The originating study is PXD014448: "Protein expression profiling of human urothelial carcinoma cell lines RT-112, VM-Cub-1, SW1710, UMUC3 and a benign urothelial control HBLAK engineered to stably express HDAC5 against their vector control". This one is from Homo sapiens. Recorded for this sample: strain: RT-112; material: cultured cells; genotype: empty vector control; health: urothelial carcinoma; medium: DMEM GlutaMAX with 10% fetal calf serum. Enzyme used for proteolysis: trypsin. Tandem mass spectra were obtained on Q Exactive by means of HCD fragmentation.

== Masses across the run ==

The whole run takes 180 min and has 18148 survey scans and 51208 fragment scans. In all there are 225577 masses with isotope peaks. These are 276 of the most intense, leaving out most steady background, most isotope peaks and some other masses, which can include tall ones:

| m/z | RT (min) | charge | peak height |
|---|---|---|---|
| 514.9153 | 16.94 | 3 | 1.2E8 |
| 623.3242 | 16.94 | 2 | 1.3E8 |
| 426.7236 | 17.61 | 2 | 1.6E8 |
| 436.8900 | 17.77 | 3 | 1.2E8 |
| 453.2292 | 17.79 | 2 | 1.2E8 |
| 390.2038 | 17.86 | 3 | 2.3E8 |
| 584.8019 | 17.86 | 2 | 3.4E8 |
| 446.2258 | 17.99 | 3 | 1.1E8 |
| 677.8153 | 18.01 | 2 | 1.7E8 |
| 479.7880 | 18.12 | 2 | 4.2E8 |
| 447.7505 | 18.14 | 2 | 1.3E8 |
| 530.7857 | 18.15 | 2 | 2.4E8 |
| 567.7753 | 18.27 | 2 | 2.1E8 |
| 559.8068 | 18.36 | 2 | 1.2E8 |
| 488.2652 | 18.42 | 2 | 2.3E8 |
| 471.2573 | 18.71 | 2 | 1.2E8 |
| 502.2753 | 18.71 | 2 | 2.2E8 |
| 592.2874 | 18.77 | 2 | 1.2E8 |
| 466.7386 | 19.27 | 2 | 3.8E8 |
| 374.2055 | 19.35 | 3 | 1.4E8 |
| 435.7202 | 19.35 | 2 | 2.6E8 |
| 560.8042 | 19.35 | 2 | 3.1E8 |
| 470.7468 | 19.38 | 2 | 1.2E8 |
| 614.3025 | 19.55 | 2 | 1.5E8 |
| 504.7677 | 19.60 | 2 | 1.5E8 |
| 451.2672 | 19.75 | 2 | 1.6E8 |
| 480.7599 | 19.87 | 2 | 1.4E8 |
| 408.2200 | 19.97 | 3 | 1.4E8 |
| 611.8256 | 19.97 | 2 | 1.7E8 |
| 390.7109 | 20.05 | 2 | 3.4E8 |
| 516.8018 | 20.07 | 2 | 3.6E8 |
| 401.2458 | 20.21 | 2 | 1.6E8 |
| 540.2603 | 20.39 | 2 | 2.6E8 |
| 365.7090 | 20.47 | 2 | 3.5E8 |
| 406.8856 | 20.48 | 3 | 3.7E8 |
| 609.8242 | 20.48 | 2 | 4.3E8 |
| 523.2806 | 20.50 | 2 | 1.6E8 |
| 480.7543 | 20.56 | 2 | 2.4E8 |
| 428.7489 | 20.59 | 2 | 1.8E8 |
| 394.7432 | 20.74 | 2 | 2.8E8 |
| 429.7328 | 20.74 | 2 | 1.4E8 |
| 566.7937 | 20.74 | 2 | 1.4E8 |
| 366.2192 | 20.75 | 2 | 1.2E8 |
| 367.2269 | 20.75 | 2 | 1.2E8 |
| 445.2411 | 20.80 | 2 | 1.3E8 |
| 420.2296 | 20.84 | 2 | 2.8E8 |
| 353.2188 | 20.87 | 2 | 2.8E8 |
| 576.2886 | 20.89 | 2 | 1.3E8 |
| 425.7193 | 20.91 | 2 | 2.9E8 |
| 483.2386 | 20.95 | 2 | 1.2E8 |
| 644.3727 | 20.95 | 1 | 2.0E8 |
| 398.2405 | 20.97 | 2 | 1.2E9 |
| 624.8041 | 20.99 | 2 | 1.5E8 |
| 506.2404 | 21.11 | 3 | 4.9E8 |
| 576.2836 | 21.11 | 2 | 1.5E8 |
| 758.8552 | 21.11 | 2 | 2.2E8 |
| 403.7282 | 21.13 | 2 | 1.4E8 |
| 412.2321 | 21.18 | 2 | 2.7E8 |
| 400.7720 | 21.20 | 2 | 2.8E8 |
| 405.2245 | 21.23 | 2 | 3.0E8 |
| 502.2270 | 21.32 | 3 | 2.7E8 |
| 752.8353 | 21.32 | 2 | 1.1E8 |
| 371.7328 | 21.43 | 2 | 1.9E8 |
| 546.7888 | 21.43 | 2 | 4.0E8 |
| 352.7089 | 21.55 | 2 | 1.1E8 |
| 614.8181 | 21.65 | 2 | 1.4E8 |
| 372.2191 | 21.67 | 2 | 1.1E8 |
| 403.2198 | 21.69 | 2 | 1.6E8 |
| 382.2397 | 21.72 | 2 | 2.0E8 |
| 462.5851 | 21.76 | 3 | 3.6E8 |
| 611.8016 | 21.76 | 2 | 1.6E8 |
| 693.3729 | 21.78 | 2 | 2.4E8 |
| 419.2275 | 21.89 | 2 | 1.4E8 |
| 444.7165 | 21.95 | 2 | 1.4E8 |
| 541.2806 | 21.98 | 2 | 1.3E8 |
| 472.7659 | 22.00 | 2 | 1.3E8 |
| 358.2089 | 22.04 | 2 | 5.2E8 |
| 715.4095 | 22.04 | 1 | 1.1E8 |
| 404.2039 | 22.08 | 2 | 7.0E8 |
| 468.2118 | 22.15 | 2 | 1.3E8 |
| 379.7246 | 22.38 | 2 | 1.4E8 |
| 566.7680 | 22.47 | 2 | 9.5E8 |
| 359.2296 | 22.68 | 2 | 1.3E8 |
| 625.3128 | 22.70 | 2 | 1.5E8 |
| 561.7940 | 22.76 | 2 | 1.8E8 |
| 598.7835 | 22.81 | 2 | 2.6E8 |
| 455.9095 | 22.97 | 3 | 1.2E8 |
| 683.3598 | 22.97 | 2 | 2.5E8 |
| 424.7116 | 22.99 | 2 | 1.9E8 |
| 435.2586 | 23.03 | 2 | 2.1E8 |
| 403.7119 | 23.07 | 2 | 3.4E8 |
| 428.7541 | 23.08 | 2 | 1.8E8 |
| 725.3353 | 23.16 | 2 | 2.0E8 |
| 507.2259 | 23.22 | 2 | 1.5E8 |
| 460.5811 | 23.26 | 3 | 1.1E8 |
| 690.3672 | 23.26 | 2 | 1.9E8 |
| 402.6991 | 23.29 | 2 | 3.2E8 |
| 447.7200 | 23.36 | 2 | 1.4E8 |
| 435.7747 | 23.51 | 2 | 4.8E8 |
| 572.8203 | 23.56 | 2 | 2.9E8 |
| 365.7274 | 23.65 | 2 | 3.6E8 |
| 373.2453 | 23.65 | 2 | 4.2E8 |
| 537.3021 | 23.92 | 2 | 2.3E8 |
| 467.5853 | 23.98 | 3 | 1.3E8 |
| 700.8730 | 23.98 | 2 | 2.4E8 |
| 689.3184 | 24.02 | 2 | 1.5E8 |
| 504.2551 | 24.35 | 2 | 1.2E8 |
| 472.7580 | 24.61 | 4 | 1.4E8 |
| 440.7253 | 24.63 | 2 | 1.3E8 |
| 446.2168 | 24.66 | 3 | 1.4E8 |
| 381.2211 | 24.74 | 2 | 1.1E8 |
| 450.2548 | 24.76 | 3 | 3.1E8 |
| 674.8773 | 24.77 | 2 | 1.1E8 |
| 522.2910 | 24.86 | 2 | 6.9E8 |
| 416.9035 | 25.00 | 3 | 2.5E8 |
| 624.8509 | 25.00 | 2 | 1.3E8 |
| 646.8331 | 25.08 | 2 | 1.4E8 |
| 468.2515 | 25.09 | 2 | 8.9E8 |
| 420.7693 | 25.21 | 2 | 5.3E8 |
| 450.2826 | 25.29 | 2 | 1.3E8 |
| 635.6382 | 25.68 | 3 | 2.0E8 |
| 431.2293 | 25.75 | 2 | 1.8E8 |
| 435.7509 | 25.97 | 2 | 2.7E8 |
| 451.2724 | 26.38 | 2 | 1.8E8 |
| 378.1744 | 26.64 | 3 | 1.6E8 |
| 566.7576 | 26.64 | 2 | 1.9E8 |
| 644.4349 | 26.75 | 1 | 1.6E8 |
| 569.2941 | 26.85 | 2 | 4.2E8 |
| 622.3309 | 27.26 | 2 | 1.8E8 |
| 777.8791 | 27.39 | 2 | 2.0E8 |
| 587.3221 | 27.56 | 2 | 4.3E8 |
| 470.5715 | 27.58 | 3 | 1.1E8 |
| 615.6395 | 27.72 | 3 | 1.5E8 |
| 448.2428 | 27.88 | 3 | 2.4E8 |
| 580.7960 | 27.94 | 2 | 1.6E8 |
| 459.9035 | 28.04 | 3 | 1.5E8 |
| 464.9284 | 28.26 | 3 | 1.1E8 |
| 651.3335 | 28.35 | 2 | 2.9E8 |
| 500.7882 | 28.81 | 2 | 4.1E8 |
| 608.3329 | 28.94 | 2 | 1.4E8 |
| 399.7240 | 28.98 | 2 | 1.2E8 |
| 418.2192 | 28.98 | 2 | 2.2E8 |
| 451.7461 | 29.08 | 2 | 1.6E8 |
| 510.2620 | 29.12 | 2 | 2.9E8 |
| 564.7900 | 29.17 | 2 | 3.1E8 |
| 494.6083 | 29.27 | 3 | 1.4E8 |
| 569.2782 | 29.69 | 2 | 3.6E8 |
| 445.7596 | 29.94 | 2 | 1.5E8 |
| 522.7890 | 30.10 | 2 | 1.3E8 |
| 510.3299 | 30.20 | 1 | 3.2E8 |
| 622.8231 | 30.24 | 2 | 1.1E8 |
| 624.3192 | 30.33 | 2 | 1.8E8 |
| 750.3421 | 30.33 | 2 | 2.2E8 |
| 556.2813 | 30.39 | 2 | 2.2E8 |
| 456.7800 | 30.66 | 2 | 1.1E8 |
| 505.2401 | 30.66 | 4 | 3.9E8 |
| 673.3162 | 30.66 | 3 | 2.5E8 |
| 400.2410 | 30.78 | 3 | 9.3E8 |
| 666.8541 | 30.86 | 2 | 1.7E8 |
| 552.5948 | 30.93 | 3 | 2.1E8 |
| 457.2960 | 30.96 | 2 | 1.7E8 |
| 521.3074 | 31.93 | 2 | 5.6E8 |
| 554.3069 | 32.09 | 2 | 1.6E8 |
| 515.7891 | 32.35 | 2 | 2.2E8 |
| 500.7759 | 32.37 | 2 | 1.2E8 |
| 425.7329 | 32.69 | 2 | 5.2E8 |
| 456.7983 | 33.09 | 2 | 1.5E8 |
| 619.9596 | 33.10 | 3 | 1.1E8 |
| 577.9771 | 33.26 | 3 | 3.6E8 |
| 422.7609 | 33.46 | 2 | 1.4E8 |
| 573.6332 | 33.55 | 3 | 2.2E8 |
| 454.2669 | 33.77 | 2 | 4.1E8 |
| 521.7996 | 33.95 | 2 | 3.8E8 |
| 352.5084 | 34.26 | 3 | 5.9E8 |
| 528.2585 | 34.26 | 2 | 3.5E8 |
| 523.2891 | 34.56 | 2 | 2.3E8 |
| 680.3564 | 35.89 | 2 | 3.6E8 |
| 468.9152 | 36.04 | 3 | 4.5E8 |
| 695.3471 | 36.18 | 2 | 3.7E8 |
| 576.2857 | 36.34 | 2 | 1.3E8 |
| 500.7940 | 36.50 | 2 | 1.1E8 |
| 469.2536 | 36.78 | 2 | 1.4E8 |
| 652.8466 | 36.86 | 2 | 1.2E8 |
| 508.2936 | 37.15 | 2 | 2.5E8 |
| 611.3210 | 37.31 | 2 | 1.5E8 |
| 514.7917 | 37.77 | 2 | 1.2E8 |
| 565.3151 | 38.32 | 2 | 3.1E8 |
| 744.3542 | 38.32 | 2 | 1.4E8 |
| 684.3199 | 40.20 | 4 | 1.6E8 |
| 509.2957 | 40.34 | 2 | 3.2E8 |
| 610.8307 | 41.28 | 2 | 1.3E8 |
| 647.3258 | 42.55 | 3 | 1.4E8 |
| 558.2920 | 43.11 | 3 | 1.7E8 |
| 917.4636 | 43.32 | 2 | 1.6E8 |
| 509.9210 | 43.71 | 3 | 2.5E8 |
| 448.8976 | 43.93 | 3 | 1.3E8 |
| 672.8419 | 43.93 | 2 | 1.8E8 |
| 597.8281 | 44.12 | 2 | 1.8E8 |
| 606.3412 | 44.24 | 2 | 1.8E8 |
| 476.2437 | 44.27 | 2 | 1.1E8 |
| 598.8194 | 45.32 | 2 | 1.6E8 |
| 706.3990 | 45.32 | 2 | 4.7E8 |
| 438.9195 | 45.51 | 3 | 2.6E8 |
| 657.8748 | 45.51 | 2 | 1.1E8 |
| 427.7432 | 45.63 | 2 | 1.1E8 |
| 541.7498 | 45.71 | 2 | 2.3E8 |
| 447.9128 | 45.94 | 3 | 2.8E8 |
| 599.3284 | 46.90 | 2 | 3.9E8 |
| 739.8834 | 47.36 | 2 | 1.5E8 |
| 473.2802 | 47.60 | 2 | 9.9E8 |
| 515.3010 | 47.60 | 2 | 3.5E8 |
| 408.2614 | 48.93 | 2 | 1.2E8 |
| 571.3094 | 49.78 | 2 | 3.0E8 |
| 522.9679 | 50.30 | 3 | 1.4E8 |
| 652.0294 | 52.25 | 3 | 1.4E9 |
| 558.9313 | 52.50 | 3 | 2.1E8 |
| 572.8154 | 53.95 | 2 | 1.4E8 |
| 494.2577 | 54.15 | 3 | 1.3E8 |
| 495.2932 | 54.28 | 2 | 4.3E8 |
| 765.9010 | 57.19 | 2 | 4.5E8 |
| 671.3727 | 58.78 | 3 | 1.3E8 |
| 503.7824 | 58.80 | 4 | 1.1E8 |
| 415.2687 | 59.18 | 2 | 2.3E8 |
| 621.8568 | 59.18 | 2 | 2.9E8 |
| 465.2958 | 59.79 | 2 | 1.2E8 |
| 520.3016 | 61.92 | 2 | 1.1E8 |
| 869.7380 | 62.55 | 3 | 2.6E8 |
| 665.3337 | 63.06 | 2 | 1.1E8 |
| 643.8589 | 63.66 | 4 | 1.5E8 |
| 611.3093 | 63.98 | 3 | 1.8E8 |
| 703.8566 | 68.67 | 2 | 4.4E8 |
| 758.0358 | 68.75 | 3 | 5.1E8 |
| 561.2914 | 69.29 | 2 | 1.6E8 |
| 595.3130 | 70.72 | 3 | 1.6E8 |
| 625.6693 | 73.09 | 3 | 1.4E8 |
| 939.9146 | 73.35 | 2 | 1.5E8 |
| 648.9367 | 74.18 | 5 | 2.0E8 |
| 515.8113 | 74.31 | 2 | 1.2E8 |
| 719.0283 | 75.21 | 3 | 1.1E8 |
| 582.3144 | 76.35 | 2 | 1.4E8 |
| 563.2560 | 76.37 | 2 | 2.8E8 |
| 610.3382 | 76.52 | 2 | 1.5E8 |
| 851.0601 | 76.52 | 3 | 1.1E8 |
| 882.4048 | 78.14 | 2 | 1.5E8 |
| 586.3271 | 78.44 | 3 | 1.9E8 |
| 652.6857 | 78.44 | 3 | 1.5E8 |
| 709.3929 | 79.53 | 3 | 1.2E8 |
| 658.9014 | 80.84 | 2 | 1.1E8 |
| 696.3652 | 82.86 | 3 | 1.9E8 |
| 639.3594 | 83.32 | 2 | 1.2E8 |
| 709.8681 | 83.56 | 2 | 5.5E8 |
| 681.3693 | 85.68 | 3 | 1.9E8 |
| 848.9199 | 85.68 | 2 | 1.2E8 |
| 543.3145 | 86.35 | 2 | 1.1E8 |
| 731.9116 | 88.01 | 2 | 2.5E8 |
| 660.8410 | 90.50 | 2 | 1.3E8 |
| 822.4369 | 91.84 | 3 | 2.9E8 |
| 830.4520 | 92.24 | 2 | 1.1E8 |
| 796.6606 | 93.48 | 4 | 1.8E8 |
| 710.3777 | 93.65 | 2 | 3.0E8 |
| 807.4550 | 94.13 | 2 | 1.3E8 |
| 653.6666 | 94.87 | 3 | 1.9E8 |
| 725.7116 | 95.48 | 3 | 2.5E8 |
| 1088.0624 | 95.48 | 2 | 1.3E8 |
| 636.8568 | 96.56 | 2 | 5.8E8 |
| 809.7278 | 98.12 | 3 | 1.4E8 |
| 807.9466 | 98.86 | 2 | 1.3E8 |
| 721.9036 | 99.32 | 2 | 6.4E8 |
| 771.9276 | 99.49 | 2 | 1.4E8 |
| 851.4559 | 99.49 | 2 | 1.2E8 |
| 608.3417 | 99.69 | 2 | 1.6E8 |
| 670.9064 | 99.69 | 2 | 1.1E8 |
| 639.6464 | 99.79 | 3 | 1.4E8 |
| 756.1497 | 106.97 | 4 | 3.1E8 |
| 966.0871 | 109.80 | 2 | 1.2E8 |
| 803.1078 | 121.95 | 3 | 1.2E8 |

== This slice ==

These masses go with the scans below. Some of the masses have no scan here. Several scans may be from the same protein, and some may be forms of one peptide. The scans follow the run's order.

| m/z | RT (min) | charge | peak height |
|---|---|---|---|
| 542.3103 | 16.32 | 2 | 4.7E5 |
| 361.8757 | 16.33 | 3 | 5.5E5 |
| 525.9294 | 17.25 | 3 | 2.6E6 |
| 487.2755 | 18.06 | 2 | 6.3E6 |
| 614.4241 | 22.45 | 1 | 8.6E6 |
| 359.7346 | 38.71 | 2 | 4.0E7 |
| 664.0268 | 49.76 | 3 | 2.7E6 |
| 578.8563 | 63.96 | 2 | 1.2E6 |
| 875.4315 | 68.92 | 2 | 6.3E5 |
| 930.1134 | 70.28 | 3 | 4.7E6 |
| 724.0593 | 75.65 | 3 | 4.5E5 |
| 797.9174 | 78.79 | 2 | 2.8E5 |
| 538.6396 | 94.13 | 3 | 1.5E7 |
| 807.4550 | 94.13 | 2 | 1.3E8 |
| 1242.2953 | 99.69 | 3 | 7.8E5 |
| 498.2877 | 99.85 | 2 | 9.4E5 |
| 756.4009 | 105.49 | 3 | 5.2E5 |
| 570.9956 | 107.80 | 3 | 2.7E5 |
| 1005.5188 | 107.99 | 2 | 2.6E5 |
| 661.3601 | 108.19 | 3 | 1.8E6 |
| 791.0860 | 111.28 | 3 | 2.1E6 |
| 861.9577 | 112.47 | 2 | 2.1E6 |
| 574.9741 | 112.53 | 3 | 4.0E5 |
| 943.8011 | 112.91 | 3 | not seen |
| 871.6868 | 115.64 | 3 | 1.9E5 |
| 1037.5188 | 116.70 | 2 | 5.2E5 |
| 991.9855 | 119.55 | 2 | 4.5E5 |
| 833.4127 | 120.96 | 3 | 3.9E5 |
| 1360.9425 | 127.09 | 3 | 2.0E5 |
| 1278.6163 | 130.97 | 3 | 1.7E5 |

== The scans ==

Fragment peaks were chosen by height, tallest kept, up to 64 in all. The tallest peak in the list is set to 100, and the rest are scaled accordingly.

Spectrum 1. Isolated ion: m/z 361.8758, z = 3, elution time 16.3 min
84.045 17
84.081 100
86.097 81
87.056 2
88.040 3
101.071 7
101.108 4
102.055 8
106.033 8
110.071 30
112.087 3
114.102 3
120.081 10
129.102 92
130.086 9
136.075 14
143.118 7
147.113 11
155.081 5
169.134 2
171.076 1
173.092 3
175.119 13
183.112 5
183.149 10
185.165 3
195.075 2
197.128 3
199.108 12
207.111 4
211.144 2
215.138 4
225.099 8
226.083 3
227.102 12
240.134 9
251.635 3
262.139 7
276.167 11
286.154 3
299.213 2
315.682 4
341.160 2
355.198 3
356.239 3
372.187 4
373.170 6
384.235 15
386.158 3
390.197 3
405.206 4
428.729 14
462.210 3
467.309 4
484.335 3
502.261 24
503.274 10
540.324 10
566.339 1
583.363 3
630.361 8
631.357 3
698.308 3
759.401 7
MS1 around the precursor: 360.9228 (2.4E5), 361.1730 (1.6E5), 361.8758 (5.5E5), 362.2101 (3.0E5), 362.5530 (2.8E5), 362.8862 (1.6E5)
Ions assigned: 84.081 = immonium K-NH3; 502.261 = y4; 84.045 = immonium E-H2O; 428.729 = y7(2+); 175.119 = y1; 276.167 = y2; 630.361 = y5; 102.055 = immonium E; 759.401 = y6; 315.682 = y5(2+); 405.206 = y3; 101.108 = a1; 251.635 = y4(2+); 112.087 = immonium R-NH3; 286.154 = y7(3+); 211.144 = b2-NH3
Sequence: KVPEKPETR (high)

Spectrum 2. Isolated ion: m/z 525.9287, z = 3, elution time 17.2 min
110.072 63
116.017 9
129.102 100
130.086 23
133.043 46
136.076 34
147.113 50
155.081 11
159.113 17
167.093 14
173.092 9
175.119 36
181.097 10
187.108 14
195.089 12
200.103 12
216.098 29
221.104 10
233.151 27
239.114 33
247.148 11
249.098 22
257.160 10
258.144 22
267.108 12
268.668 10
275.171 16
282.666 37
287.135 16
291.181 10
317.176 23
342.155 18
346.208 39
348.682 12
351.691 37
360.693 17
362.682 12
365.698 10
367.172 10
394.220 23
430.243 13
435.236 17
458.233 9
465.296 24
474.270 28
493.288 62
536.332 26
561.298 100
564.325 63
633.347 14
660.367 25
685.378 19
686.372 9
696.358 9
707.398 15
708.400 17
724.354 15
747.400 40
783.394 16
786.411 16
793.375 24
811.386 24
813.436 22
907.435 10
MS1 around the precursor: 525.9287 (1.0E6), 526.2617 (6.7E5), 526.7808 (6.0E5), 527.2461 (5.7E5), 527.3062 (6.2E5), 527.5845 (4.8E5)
Ions assigned: 561.298 = y5; 129.102 = y1-H2O; 147.113 = y1; 133.043 = immonium C(cam); 747.400 = y7; 346.208 = y3; 474.270 = y4; 660.367 = y6; 317.176 = a2; 130.086 = y1-NH3; 258.144 = y2-NH3; 287.135 = int. SQA; 275.171 = y2; 257.160 = y2-H2O; 907.435 = y8; 173.092 = b2(2+)
Sequence: (+57.02)-MRPGVAC(+57.02)SVSQAQK (low); M(+57.02)RPGVAC(+57.02)SVSQAQK (very low)
These differ only in where the modification sits.

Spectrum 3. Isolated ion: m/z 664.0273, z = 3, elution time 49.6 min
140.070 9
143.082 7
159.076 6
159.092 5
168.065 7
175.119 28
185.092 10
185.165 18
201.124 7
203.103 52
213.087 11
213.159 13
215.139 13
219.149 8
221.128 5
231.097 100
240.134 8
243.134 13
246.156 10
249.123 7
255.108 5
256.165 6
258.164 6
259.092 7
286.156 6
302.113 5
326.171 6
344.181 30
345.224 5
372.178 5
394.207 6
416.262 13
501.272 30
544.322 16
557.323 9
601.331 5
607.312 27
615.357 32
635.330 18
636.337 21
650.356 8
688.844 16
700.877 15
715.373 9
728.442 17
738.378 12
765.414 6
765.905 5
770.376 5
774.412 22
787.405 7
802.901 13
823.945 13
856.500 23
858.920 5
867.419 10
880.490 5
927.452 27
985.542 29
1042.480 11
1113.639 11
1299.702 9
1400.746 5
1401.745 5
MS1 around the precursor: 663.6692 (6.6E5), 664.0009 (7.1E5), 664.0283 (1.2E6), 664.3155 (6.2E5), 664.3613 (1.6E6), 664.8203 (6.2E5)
Ions assigned: 231.097 = b2; 203.103 = a2; 615.357 = y6; 344.181 = b3; 985.542 = y9; 175.119 = y1; 856.500 = y8; 774.412 = y14(2+); 185.165 = int. IV-CO; 728.442 = y7; 544.322 = y5; 700.877 = y13(2+); 243.134 = int. EI; 416.262 = y4; 213.159 = int. IV; 823.945 = y15(2+); 215.139 = int. EI-CO; 1113.639 = y10; 213.087 = b2-H2O; 246.156 = y2; 557.323 = y10(2+); 1299.702 = y12; 650.356 = y12(2+); 249.123 = int. FT; 326.171 = b3-H2O; 765.414 = y14-H2O(2+); 159.076 = int. TG; 1401.745 = y13 M+1; 765.905 = y14-NH3(2+); 880.490 = y16(2+); 221.128 = int. FT-CO; 1400.746 = y13; 345.224 = y3
Sequence: TEIVFTGEKEQLAQAVAR (very high)
Probable second peptide in the scan: VWDPDNPLTDR/2 at m/z 664.32, with 286.156 = b2; 601.331 = y5; 715.373 = y6; 927.452 = y8; 1042.480 = y9

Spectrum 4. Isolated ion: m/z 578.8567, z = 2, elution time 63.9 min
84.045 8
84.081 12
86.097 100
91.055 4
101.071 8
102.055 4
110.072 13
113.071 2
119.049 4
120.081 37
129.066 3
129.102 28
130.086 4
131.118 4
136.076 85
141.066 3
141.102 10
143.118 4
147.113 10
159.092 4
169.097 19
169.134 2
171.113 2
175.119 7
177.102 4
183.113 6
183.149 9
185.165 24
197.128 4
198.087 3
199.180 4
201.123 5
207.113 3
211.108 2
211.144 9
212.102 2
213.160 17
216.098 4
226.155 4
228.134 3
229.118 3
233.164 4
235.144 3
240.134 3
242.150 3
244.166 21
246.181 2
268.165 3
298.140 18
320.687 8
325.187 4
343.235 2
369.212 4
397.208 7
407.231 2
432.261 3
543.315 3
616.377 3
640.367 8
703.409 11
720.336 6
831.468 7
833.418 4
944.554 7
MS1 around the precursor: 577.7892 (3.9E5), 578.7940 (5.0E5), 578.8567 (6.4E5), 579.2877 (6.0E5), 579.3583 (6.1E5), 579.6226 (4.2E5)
Ions assigned: 86.097 = immonium L/I; 185.165 = a2; 213.160 = b2; 703.409 = y7; 101.071 = immonium Q; 84.045 = immonium Q-NH3; 831.468 = y8; 175.119 = y1; 944.554 = y9; 432.261 = y4; 616.377 = y6; 407.231 = y8-H2O(2+)
Sequence: VLLQSALSLGR (very high)

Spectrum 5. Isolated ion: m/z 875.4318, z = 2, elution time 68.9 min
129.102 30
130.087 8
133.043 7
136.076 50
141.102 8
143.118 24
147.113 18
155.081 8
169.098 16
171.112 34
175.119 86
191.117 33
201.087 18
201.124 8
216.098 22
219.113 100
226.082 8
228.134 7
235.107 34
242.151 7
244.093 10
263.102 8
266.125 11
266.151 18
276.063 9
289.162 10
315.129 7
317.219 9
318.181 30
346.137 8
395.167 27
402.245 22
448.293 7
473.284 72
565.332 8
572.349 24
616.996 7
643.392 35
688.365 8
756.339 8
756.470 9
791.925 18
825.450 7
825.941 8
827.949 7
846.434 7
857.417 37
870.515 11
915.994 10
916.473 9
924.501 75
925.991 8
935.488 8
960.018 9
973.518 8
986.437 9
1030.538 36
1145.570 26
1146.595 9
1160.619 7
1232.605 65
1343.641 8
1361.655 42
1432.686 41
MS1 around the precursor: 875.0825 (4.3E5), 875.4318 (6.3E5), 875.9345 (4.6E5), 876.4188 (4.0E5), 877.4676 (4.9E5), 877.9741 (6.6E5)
Ions assigned: 219.113 = b2; 175.119 = y1; 473.284 = y4; 1232.605 = y11; 1361.655 = y12; 1432.686 = y13; 1030.538 = y9; 643.392 = y6; 171.112 = int. AV; 191.117 = a2; 318.181 = b3; 1145.570 = y10; 572.349 = y5; 143.118 = int. AV-CO; 402.245 = y3; 201.087 = int. AE; 870.515 = y8; 289.162 = y2; 276.063 = int. DC(+57.02); 756.470 = y7; 1343.641 = y12-H2O; 133.043 = immonium C(cam); 242.151 = int. AVA; 228.134 = int. NL
Sequence: FAVAESDC(+57.02)NLAVALNR (very high)

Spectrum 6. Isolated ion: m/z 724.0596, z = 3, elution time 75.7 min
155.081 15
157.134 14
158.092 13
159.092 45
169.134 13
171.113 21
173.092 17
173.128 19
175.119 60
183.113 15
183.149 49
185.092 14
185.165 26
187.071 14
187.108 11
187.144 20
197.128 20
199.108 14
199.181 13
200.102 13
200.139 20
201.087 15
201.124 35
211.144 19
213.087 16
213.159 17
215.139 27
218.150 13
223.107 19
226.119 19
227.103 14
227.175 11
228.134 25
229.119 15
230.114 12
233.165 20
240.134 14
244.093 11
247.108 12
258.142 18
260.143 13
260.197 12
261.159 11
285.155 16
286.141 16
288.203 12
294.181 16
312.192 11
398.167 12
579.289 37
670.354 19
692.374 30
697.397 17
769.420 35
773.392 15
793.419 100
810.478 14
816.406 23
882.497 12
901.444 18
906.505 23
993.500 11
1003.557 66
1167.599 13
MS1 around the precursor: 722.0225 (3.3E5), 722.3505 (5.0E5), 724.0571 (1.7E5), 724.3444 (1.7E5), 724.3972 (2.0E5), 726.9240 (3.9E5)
Ions assigned: 793.419 = y6; 1003.557 = y8; 175.119 = y1; 579.289 = y4; 769.420 = b7; 692.374 = y5; 906.505 = y7; 670.354 = b6; 173.092 = a2; 285.155 = int. ING; 294.181 = int. PIT-H2O; 201.087 = b2; 158.092 = y1-NH3; 1167.599 = b11; 882.497 = b8; 312.192 = int. PIT
Sequence: AENGK(+57.02)LVINGNPITIFQER (low); (+57.02)-AENGKLVINGNPITIFQER (very low)
These differ only in where the modification sits.

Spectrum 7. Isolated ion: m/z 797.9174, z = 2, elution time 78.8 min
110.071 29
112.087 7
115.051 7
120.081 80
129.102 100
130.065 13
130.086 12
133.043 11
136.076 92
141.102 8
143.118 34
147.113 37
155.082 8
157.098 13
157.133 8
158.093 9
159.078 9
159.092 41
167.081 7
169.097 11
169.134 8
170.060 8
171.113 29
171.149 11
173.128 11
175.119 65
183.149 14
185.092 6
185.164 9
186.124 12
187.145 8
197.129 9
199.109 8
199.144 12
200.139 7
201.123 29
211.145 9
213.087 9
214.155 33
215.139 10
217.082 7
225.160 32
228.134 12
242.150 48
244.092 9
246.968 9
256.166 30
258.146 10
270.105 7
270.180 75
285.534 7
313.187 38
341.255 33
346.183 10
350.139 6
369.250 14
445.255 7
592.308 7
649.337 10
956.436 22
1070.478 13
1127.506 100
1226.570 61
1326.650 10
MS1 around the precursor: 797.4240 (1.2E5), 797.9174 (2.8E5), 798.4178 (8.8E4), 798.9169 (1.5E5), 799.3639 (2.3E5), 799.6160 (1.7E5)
Ions assigned: 1127.506 = y10; 120.081 = immonium F; 270.180 = b3; 175.119 = y1; 1226.570 = y11; 143.118 = a2; 341.255 = a4; 256.166 = int. GVV; 171.113 = b2; 956.436 = y8; 369.250 = b4; 1070.478 = y9; 133.043 = immonium C(cam); 346.183 = y3; 649.337 = y6; 158.093 = y1-NH3; 445.255 = y4; 112.087 = immonium R-NH3; 592.308 = y5
Sequence: IGVVVGNC(+57.02)FGFVGNR (high)

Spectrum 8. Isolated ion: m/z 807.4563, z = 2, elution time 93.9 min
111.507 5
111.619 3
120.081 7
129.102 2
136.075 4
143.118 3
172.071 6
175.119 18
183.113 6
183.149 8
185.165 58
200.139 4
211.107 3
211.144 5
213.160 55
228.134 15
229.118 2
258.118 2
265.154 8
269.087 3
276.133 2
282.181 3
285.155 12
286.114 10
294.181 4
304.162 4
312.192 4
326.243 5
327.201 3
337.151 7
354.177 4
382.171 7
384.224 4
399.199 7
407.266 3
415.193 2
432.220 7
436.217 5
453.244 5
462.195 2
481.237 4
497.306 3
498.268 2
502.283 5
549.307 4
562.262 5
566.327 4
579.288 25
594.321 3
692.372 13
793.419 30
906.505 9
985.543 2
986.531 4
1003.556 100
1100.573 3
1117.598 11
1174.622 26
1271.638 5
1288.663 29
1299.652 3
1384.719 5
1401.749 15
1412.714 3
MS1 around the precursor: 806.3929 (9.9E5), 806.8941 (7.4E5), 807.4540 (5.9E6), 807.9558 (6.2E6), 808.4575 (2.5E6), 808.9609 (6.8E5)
Ions assigned: 1003.556 = y8; 185.165 = a2; 213.160 = b2; 793.419 = y6; 1288.663 = y11; 1174.622 = y10; 579.288 = y4; 175.119 = y1; 228.134 = int. IN; 1401.749 = y12; 692.372 = y5; 285.155 = int. ING; 1117.598 = y9; 286.114 = int. NGN; 906.505 = y7; 183.149 = int. PI-CO; 120.081 = immonium F; 399.199 = int. INGN; 432.220 = y3; 172.071 = int. NG; 326.243 = b3; 562.262 = y4-NH3; 502.283 = y8(2+); 1271.638 = y11-NH3; 211.144 = int. PI; 1384.719 = y12-NH3; 384.224 = int. VING; 312.192 = int. PIT; 294.181 = int. PIT-H2O; 986.531 = y8-NH3; 304.162 = y2; 200.139 = int. IN-CO; 497.306 = b5; 594.321 = b6-NH3; 327.201 = int. VIN; 1100.573 = y9-NH3; 985.543 = y8-H2O; 276.133 = int. FQ; 415.193 = y3-NH3
Sequence: LVINGNPITIFQER (very high)

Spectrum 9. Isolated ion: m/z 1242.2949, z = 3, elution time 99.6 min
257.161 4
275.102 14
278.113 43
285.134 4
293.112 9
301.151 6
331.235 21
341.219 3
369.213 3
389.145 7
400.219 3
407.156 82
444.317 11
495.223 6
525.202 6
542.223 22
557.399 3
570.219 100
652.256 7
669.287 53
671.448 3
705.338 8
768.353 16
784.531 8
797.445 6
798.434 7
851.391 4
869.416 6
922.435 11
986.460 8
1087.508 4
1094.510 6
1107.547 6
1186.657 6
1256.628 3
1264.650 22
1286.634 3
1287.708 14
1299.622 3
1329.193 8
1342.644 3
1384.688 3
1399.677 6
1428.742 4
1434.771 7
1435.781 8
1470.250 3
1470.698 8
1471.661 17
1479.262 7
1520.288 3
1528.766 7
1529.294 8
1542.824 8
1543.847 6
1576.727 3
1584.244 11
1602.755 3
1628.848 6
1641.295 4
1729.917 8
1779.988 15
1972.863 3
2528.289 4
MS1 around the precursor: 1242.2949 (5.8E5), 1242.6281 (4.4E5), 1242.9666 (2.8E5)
Ions assigned: no ion series assigned
Sequence: no peptide assigned

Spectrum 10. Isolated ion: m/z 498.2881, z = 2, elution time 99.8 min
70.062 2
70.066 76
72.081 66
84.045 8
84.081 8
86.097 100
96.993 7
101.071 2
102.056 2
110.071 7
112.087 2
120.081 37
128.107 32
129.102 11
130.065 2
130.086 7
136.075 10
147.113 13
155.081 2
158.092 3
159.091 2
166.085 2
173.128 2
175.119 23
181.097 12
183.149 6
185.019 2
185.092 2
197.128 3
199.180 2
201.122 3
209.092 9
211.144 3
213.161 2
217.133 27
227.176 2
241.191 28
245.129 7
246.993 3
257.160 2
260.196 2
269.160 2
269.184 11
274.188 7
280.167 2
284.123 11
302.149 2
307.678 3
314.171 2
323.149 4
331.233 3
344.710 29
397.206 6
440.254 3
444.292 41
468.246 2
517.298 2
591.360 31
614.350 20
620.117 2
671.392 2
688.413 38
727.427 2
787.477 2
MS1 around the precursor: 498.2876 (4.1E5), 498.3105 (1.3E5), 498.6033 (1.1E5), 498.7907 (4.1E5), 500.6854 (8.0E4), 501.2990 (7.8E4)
Ions assigned: 86.097 = immonium L/I; 70.066 = immonium P; 72.081 = immonium V; 444.292 = y4; 688.413 = y6; 120.081 = immonium F; 591.360 = y5; 344.710 = y6(2+); 217.133 = int. PF-CO; 175.119 = y1; 181.097 = a2; 209.092 = b2; 84.045 = a1; 245.129 = int. PF; 274.188 = y2; 197.128 = int. PV; 158.092 = y1-NH3; 302.149 = int. PFG; 101.071 = immonium Q; 787.477 = y7; 671.392 = y6-NH3; 112.087 = immonium R-NH3; 213.161 = int. LV; 280.167 = a3; 257.160 = y2-NH3
Sequence: (-17.03)-QPVPFGLVR (very high)

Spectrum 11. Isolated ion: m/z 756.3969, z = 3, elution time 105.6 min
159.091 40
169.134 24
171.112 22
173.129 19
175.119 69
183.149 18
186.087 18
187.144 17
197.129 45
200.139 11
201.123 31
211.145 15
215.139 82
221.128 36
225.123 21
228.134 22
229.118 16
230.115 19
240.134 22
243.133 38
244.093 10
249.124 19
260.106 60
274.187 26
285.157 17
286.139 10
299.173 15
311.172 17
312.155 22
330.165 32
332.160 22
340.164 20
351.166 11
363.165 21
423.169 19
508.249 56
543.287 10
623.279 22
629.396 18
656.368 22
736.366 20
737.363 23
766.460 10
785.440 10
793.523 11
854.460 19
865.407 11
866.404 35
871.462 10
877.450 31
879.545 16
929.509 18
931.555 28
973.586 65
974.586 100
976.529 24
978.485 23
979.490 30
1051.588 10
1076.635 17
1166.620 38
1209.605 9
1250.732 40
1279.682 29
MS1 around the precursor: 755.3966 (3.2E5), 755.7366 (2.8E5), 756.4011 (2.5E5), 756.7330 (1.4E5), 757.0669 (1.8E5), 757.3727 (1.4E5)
Ions assigned: 215.139 = a2; 175.119 = y1; 243.133 = b2; 1166.620 = y10; 330.165 = b3; 1279.682 = y11; 274.187 = y2; 312.155 = b3-H2O; 225.123 = b2-H2O; 629.396 = y5; 879.545 = y7; 766.460 = y6; 1051.588 = y9; 286.139 = int. IN(+0.98)G
Sequence: ELSSIDTLEIN(+0.98)GDIHLLEVR (very high)

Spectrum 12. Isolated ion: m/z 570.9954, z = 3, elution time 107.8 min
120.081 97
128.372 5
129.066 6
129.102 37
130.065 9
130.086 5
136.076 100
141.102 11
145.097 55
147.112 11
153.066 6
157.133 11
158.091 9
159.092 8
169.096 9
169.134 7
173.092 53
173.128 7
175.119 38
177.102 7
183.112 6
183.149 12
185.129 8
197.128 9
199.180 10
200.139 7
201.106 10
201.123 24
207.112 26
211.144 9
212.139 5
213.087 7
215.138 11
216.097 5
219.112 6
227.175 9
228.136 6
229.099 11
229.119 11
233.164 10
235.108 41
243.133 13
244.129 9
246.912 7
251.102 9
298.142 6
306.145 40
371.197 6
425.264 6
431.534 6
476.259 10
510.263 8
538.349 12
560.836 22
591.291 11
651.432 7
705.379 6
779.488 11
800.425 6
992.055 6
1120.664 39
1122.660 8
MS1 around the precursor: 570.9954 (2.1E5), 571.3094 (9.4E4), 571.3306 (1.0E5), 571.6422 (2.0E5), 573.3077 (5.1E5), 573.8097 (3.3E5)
Ions assigned: 136.076 = immonium Y; 145.097 = a2; 173.092 = b2; 306.145 = int. AAY; 1120.664 = y9; 175.119 = y1; 560.836 = y9(2+); 538.349 = y4; 779.488 = y6; 244.129 = b3; 158.091 = y1-NH3; 651.432 = y5; 425.264 = y3
Sequence: TAAYAIPMLQLLLHR (very high)

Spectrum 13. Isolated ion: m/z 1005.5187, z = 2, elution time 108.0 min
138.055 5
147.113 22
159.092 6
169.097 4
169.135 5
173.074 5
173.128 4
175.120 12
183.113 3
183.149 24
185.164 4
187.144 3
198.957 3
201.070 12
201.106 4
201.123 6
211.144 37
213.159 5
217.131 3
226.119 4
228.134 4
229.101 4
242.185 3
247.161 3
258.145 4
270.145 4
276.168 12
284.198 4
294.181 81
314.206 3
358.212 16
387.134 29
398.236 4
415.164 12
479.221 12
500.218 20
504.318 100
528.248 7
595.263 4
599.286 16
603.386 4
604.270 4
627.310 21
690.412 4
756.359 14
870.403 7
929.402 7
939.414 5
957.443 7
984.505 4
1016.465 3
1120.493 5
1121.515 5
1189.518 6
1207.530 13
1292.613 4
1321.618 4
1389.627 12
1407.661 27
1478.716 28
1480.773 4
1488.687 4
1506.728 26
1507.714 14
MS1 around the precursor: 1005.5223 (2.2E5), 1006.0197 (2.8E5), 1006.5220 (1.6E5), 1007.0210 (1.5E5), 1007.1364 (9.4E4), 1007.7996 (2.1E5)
Ions assigned: 504.318 = y4; 294.181 = y2; 211.144 = int. PI; 183.149 = int. PI-CO; 147.113 = y1; 627.310 = b6; 358.212 = int. PIF; 756.359 = b7; 1207.530 = b11; 415.164 = b4; 1389.627 = b13-H2O; 276.168 = y2-H2O; 528.248 = b5; 870.403 = b8; 1189.518 = b11-H2O; 201.123 = int. SI; 1120.493 = b10; 213.159 = int. LV; 173.128 = int. SI-CO; 185.164 = int. LV-CO; 690.412 = y6; 603.386 = y5; 229.101 = b2-H2O; 183.113 = b2-CH4SO
Sequence: M(+15.99)VAD(-18.01)LVENSYSISVPIFK (moderate)

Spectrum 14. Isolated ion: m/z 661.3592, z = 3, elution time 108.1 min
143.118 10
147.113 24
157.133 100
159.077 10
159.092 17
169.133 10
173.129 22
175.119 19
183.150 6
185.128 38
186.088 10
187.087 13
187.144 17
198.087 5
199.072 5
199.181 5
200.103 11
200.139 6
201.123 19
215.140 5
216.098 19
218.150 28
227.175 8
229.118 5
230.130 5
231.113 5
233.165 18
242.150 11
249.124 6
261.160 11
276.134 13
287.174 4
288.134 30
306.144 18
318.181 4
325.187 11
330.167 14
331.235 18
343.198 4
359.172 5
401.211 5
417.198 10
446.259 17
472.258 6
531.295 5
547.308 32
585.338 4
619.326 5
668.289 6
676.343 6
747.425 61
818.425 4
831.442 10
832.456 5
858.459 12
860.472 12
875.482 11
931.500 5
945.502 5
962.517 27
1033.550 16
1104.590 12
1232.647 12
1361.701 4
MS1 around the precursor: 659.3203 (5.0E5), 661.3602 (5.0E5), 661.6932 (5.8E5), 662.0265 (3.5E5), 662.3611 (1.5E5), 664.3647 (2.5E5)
Ions assigned: 157.133 = a2; 747.425 = y7; 185.128 = b2; 547.308 = y5; 288.134 = int. GTF-H2O; 218.150 = y2; 962.517 = y9; 147.113 = y1; 216.098 = int. SQ; 201.123 = y2-NH3; 306.144 = int. GTF; 233.165 = int. FL-CO; 331.235 = y3; 446.259 = y4; 187.144 = int. LT-CO; 1033.550 = y10; 330.167 = int. LTD; 276.134 = int. FGA; 858.459 = y8-NH3; 860.472 = b9-H2O; 1104.590 = y11; 1232.647 = y13; 261.160 = int. FL; 200.103 = int. GAA; 242.150 = b3; 875.482 = y8; 325.187 = b4-H2O; 159.077 = int. GT; 417.198 = int. SLTD; 249.124 = int. TF; 472.258 = b5-H2O; 200.139 = y2-H2O; 231.113 = int. TF-H2O; 229.118 = int. DI; 198.087 = int. SQ-H2O; 931.500 = b10-H2O; 215.140 = int. LT; 343.198 = b4; 585.338 = b6-H2O; 1361.701 = y14-H2O; 318.181 = int. LFG
Sequence: AIGTFLFGAAASQSLTDIAK (very high)

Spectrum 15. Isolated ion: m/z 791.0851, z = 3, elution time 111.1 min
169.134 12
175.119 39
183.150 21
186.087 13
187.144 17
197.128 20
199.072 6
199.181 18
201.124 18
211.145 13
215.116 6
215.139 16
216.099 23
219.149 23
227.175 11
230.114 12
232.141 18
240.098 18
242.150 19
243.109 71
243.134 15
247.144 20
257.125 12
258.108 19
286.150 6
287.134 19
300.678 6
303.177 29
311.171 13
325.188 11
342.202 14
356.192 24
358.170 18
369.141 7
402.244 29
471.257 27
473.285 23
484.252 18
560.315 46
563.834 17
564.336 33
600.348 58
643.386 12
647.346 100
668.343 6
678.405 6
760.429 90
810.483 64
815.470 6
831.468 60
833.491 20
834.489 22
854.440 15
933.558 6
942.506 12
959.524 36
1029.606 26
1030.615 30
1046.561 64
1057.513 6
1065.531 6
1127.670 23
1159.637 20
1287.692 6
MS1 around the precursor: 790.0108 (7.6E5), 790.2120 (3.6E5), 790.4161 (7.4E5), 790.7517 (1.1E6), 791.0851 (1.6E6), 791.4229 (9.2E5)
Ions assigned: no ion series assigned
Sequence: unknown

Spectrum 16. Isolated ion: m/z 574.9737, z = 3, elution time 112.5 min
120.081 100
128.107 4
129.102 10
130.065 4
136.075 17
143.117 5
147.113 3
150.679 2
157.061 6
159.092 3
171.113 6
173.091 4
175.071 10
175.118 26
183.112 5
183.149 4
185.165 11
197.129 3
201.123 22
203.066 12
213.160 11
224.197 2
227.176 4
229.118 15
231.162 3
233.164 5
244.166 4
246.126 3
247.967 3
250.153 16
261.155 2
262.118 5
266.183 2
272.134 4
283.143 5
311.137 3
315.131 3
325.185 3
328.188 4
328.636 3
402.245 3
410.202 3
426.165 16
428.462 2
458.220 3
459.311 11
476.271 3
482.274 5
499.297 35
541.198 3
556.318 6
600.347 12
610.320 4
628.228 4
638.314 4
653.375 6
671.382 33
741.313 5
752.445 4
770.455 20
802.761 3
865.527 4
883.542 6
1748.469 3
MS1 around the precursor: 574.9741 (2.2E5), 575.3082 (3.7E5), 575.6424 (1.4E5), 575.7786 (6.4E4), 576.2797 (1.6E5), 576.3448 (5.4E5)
Ions assigned: 120.081 = immonium F; 499.297 = y4; 671.382 = y6; 175.118 = y1; 201.123 = int. DI-CO; 770.455 = y7; 136.075 = immonium Y; 250.153 = y4(2+); 426.165 = int. DFY; 229.118 = int. DI; 203.066 = b2; 600.347 = y5; 213.160 = int. IV; 185.165 = int. IV-CO; 175.071 = a2; 883.542 = y8; 653.375 = y6-H2O; 171.113 = int. VA; 143.117 = int. VA-CO; 283.143 = int. FY-CO; 741.313 = b6; 482.274 = y4-NH3; 752.445 = y7-H2O; 272.134 = y2-NH3; 173.091 = int. AT; 865.527 = y8-H2O; 328.188 = int. DIV; 628.228 = b5; 402.245 = y3; 311.137 = int. FY; 325.185 = int. PLN
Sequence: SDFYDIVLVATPLNR (very high)

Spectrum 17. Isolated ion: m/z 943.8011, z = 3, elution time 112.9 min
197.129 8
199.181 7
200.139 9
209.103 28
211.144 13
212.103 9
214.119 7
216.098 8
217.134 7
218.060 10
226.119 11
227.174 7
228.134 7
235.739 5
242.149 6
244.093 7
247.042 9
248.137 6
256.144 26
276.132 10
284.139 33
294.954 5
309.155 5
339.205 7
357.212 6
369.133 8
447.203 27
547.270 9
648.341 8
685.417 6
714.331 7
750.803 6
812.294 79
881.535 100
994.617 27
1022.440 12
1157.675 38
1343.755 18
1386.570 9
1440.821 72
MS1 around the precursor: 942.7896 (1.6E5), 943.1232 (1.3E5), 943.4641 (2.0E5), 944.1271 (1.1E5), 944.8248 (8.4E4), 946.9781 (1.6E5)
Ions assigned: 881.535 = y7; 812.294 = b7; 1440.821 = y11; 1157.675 = y9; 284.139 = int. PW; 209.103 = b2; 447.203 = int. PWY; 994.617 = y8; 256.144 = int. PW-CO; 1343.755 = y10; 211.144 = int. PL; 1022.440 = b9; 218.060 = int. C(+57.02)G; 1386.570 = b12; 216.098 = int. EN-CO; 197.129 = int. PV; 369.133 = b3; 199.181 = int. LI-CO; 244.093 = int. EN; 227.174 = int. LI; 685.417 = y5
Sequence: AHC(+57.02)EENAPLC(+57.02)GFPWYLPVHFLIR with an M+3 precursor (high)

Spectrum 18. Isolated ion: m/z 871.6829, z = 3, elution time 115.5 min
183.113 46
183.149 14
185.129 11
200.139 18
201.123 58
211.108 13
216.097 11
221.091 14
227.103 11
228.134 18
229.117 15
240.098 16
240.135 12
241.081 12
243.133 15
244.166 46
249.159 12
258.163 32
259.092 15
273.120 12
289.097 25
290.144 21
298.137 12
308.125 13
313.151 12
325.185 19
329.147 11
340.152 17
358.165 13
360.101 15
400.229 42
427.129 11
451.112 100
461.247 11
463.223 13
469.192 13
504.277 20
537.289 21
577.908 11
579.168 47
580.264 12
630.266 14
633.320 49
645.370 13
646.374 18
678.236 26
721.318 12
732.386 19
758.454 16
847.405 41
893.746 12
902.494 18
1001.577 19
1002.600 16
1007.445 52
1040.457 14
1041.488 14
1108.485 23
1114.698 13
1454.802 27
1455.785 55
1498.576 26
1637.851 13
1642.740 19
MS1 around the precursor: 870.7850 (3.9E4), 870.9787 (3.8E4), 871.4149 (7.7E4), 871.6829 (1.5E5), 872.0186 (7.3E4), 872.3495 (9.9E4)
Ions assigned: 1007.445 = y8; 633.320 = y5; 579.168 = b4-NH3; 847.405 = y7; 1498.576 = y12; 678.236 = b5-NH3; 1108.485 = y9; 290.144 = y2; 504.277 = y4; 732.386 = y6; 308.125 = int. SGY; 273.120 = y2-NH3
Sequence: C(+57.02)FC(+57.02)QVSGYLDDC(+57.02)TC(+57.02)DVETIDR (high)

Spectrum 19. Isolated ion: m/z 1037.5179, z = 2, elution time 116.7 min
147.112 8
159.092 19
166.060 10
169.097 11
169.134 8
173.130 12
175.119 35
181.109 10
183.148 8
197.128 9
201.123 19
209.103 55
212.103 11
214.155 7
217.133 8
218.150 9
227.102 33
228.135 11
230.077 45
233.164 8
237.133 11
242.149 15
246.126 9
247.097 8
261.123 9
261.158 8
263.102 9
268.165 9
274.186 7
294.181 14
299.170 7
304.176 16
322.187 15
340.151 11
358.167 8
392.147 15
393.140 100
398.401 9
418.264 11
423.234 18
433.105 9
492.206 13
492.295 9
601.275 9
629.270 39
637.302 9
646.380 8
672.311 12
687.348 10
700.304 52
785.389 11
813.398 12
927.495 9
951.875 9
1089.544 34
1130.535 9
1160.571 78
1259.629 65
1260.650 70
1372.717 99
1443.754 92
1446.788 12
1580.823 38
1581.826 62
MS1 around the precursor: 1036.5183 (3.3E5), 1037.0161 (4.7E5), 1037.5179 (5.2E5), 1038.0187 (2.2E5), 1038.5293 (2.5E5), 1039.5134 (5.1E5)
Ions assigned: 393.140 = b3; 700.304 = b6; 230.077 = b2; 629.270 = b5; 492.206 = b4; 672.311 = a6; 813.398 = b7; 785.389 = a7; 601.275 = a5; 147.112 = y1
Sequence: NDYVHALVTYFNIEFTK (high)

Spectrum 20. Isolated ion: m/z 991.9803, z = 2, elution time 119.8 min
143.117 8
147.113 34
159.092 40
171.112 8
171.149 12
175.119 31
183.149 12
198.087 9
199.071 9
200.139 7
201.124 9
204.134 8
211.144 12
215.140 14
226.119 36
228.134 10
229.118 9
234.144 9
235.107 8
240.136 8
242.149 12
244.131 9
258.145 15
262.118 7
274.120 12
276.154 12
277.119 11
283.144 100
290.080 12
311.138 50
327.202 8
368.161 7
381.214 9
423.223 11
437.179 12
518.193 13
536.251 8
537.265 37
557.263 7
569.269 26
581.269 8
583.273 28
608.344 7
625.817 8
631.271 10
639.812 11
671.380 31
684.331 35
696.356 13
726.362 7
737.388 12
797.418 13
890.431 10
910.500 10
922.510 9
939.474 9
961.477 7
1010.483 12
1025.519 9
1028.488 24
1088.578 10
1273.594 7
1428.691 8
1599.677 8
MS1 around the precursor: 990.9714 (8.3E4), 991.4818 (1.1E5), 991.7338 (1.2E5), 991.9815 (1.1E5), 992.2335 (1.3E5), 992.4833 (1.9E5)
Ions assigned: 283.144 = a2; 311.138 = b2; 537.265 = y4; 226.119 = int. GSV-H2O; 684.331 = y5; 147.113 = y1; 258.145 = y2-H2O; 797.418 = y6; 518.193 = int. C(+57.02)ELD; 276.154 = y2; 437.179 = b4-H2O; 423.223 = y3; 910.500 = y7; 1025.519 = y8; 244.131 = int. GSV; 536.251 = b5-H2O; 625.817 = y10-NH3(2+); 368.161 = b3
Sequence: YFGSVC(+57.02)ELDIIFNFEK with an M+2 precursor (very high)

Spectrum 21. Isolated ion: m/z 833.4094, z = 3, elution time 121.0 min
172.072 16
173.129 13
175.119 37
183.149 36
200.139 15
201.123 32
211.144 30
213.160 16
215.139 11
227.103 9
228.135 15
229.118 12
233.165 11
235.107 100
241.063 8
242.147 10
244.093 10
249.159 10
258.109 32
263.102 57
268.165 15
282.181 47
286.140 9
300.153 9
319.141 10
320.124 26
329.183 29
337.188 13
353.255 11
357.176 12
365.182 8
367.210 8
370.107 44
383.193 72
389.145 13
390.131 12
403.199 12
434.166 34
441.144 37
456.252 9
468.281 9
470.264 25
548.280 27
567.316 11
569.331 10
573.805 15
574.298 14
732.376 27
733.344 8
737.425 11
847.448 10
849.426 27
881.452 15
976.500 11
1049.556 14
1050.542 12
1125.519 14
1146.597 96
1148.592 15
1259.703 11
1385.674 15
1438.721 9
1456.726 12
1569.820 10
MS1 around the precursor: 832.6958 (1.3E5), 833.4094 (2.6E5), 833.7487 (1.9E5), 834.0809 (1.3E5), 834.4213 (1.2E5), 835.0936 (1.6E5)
Ions assigned: 235.107 = a2; 383.193 = int. PGID; 263.102 = b2; 434.166 = b4; 548.280 = y4; 320.124 = b3; 268.165 = int. IPG; 881.452 = y7; 1385.674 = y11; 1125.519 = y9; 1456.726 = y12; 567.316 = int. PGIDLA; 976.500 = y17(2+); 319.141 = int. FGN; 1569.820 = y13; 286.140 = int. GID; 1438.721 = y12-H2O; 300.153 = int. DLA; 367.210 = y3-H2O
Sequence: DFGNIPGIDLAFIEN(+0.98)GYIYHTK (high)

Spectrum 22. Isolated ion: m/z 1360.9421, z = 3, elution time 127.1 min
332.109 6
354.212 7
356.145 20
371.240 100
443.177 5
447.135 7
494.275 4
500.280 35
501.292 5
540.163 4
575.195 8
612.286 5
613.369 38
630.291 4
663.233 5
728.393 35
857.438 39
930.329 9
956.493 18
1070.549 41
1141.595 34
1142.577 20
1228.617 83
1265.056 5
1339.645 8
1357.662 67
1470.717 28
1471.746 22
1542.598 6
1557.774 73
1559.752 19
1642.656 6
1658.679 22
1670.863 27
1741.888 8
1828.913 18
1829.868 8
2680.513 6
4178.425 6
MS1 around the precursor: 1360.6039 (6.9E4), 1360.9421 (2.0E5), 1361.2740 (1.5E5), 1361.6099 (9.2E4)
Ions assigned: 371.240 = y3; 1228.617 = y11; 1557.774 = y14; 1357.662 = y12; 1070.549 = y9; 857.438 = y7; 613.369 = y5; 500.280 = y4; 728.393 = y6; 1141.595 = y10; 1670.863 = y15; 1658.679 = b14; 356.145 = int. PEE; 1828.913 = y17; 956.493 = y8; 930.329 = b8; 575.195 = b5; 1339.645 = y12-H2O; 1741.888 = y16; 447.135 = int. SDED; 354.212 = y3-NH3; 1542.598 = b13-NH3; 332.109 = int. SED; 443.177 = int. PEES
Sequence: ENSEDPEESWENLVSDEDFSALSLESANVEDLEPVR with an M+1 precursor (high)

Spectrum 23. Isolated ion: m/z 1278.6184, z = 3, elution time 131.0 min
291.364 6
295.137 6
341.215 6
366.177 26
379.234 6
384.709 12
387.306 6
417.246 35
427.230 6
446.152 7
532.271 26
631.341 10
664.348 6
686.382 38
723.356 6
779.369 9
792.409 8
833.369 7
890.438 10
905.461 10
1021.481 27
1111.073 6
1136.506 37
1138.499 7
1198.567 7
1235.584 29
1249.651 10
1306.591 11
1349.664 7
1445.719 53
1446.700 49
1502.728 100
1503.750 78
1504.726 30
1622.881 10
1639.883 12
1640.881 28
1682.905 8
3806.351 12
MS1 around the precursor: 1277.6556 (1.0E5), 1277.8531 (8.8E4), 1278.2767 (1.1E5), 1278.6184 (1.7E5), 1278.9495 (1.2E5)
Ions assigned: 1502.728 = y13; 1445.719 = y12; 1136.506 = y9; 417.246 = y3; 1235.584 = y10; 1021.481 = y8; 532.271 = y4; 1306.591 = b12; 890.438 = y7; 631.341 = y5; 446.152 = int. DSNE; 723.356 = y12(2+)
Sequence: LNVDSNEQGSYVVAM(+15.99)ETFTNLGPIVDMC(+57.02)VVDLER with an M+3 precursor (moderate); LNVDSNEQGSYVVAM(+15.99)ETFTN(+0.98)LGPIVDMC(+57.02)VVDLER with an M+2 precursor (very low)
The extra dalton could be deamidation or an isotope peak.

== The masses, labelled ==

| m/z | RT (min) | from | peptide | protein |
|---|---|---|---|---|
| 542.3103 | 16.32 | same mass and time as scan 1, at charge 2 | KVPEKPETR | SART3 |
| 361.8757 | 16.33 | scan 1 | KVPEKPETR | SART3 |
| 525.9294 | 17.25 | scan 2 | (+57.02)-MRPGVAC(+57.02)SVSQAQK (uncertain) | RPL9, if the peptide is right |
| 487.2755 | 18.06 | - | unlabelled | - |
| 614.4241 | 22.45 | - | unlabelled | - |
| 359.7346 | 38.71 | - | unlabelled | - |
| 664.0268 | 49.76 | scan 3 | TEIVFTGEKEQLAQAVAR | HDLBP |
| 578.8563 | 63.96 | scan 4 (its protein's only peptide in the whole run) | VLLQSALSLGR | RUFY1 (rests on one peptide) |
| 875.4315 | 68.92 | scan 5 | FAVAESDC(+57.02)NLAVALNR | RPAP3 |
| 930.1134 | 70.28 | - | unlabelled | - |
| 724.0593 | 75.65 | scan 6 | AENGK(+57.02)LVINGNPITIFQER (uncertain) | GAPDH, if the peptide is right |
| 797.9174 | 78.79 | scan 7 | IGVVVGNC(+57.02)FGFVGNR | EHHADH |
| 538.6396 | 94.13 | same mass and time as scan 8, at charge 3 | LVINGNPITIFQER | GAPDH |
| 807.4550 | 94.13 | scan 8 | LVINGNPITIFQER | GAPDH |
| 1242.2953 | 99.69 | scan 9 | unlabelled | - |
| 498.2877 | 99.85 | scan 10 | (-17.03)-QPVPFGLVR | FDXR |
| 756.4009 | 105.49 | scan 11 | ELSSIDTLEIN(+0.98)GDIHLLEVR | LGALS8 |
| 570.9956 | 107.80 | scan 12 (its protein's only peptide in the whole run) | TAAYAIPMLQLLLHR | DDX56 (rests on one peptide) |
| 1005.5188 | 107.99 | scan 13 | M(+15.99)VAD(-18.01)LVENSYSISVPIFK (uncertain) | HDLBP, if the peptide is right |
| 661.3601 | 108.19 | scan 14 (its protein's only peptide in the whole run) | AIGTFLFGAAASQSLTDIAK | PLPP1 (rests on one peptide) |
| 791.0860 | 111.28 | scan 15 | unlabelled | - |
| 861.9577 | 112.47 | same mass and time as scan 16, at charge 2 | SDFYDIVLVATPLNR | PCYOX1 |
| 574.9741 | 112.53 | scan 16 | SDFYDIVLVATPLNR | PCYOX1 |
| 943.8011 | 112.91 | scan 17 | AHC(+57.02)EENAPLC(+57.02)GFPWYLPVHFLIR with an M+3 precursor | ERMP1 |
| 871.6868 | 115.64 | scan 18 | C(+57.02)FC(+57.02)QVSGYLDDC(+57.02)TC(+57.02)DVETIDR | ERO1A |
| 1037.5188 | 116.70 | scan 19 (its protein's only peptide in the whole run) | NDYVHALVTYFNIEFTK | PRMT8 (rests on one peptide) |
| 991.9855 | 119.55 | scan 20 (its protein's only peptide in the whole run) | YFGSVC(+57.02)ELDIIFNFEK with an M+2 precursor | AP1S1 (or a close relative) (rests on one peptide) |
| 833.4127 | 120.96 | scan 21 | DFGNIPGIDLAFIEN(+0.98)GYIYHTK | ERMP1 |
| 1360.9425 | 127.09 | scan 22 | ENSEDPEESWENLVSDEDFSALSLESANVEDLEPVR with an M+1 precursor | DHX29 |
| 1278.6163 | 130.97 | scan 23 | LNVDSNEQGSYVVAM(+15.99)ETFTNLGPIVDMC(+57.02)VVDLER with an M+3 precursor (uncertain) | DDB1 |

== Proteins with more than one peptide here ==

- Scans 17 and 21: 2 peptides of Endoplasmic reticulum metallopeptidase 1 (ERMP1, Q7Z2K6). These scans cover residues 335-356 and 735-757 of its 904 residues.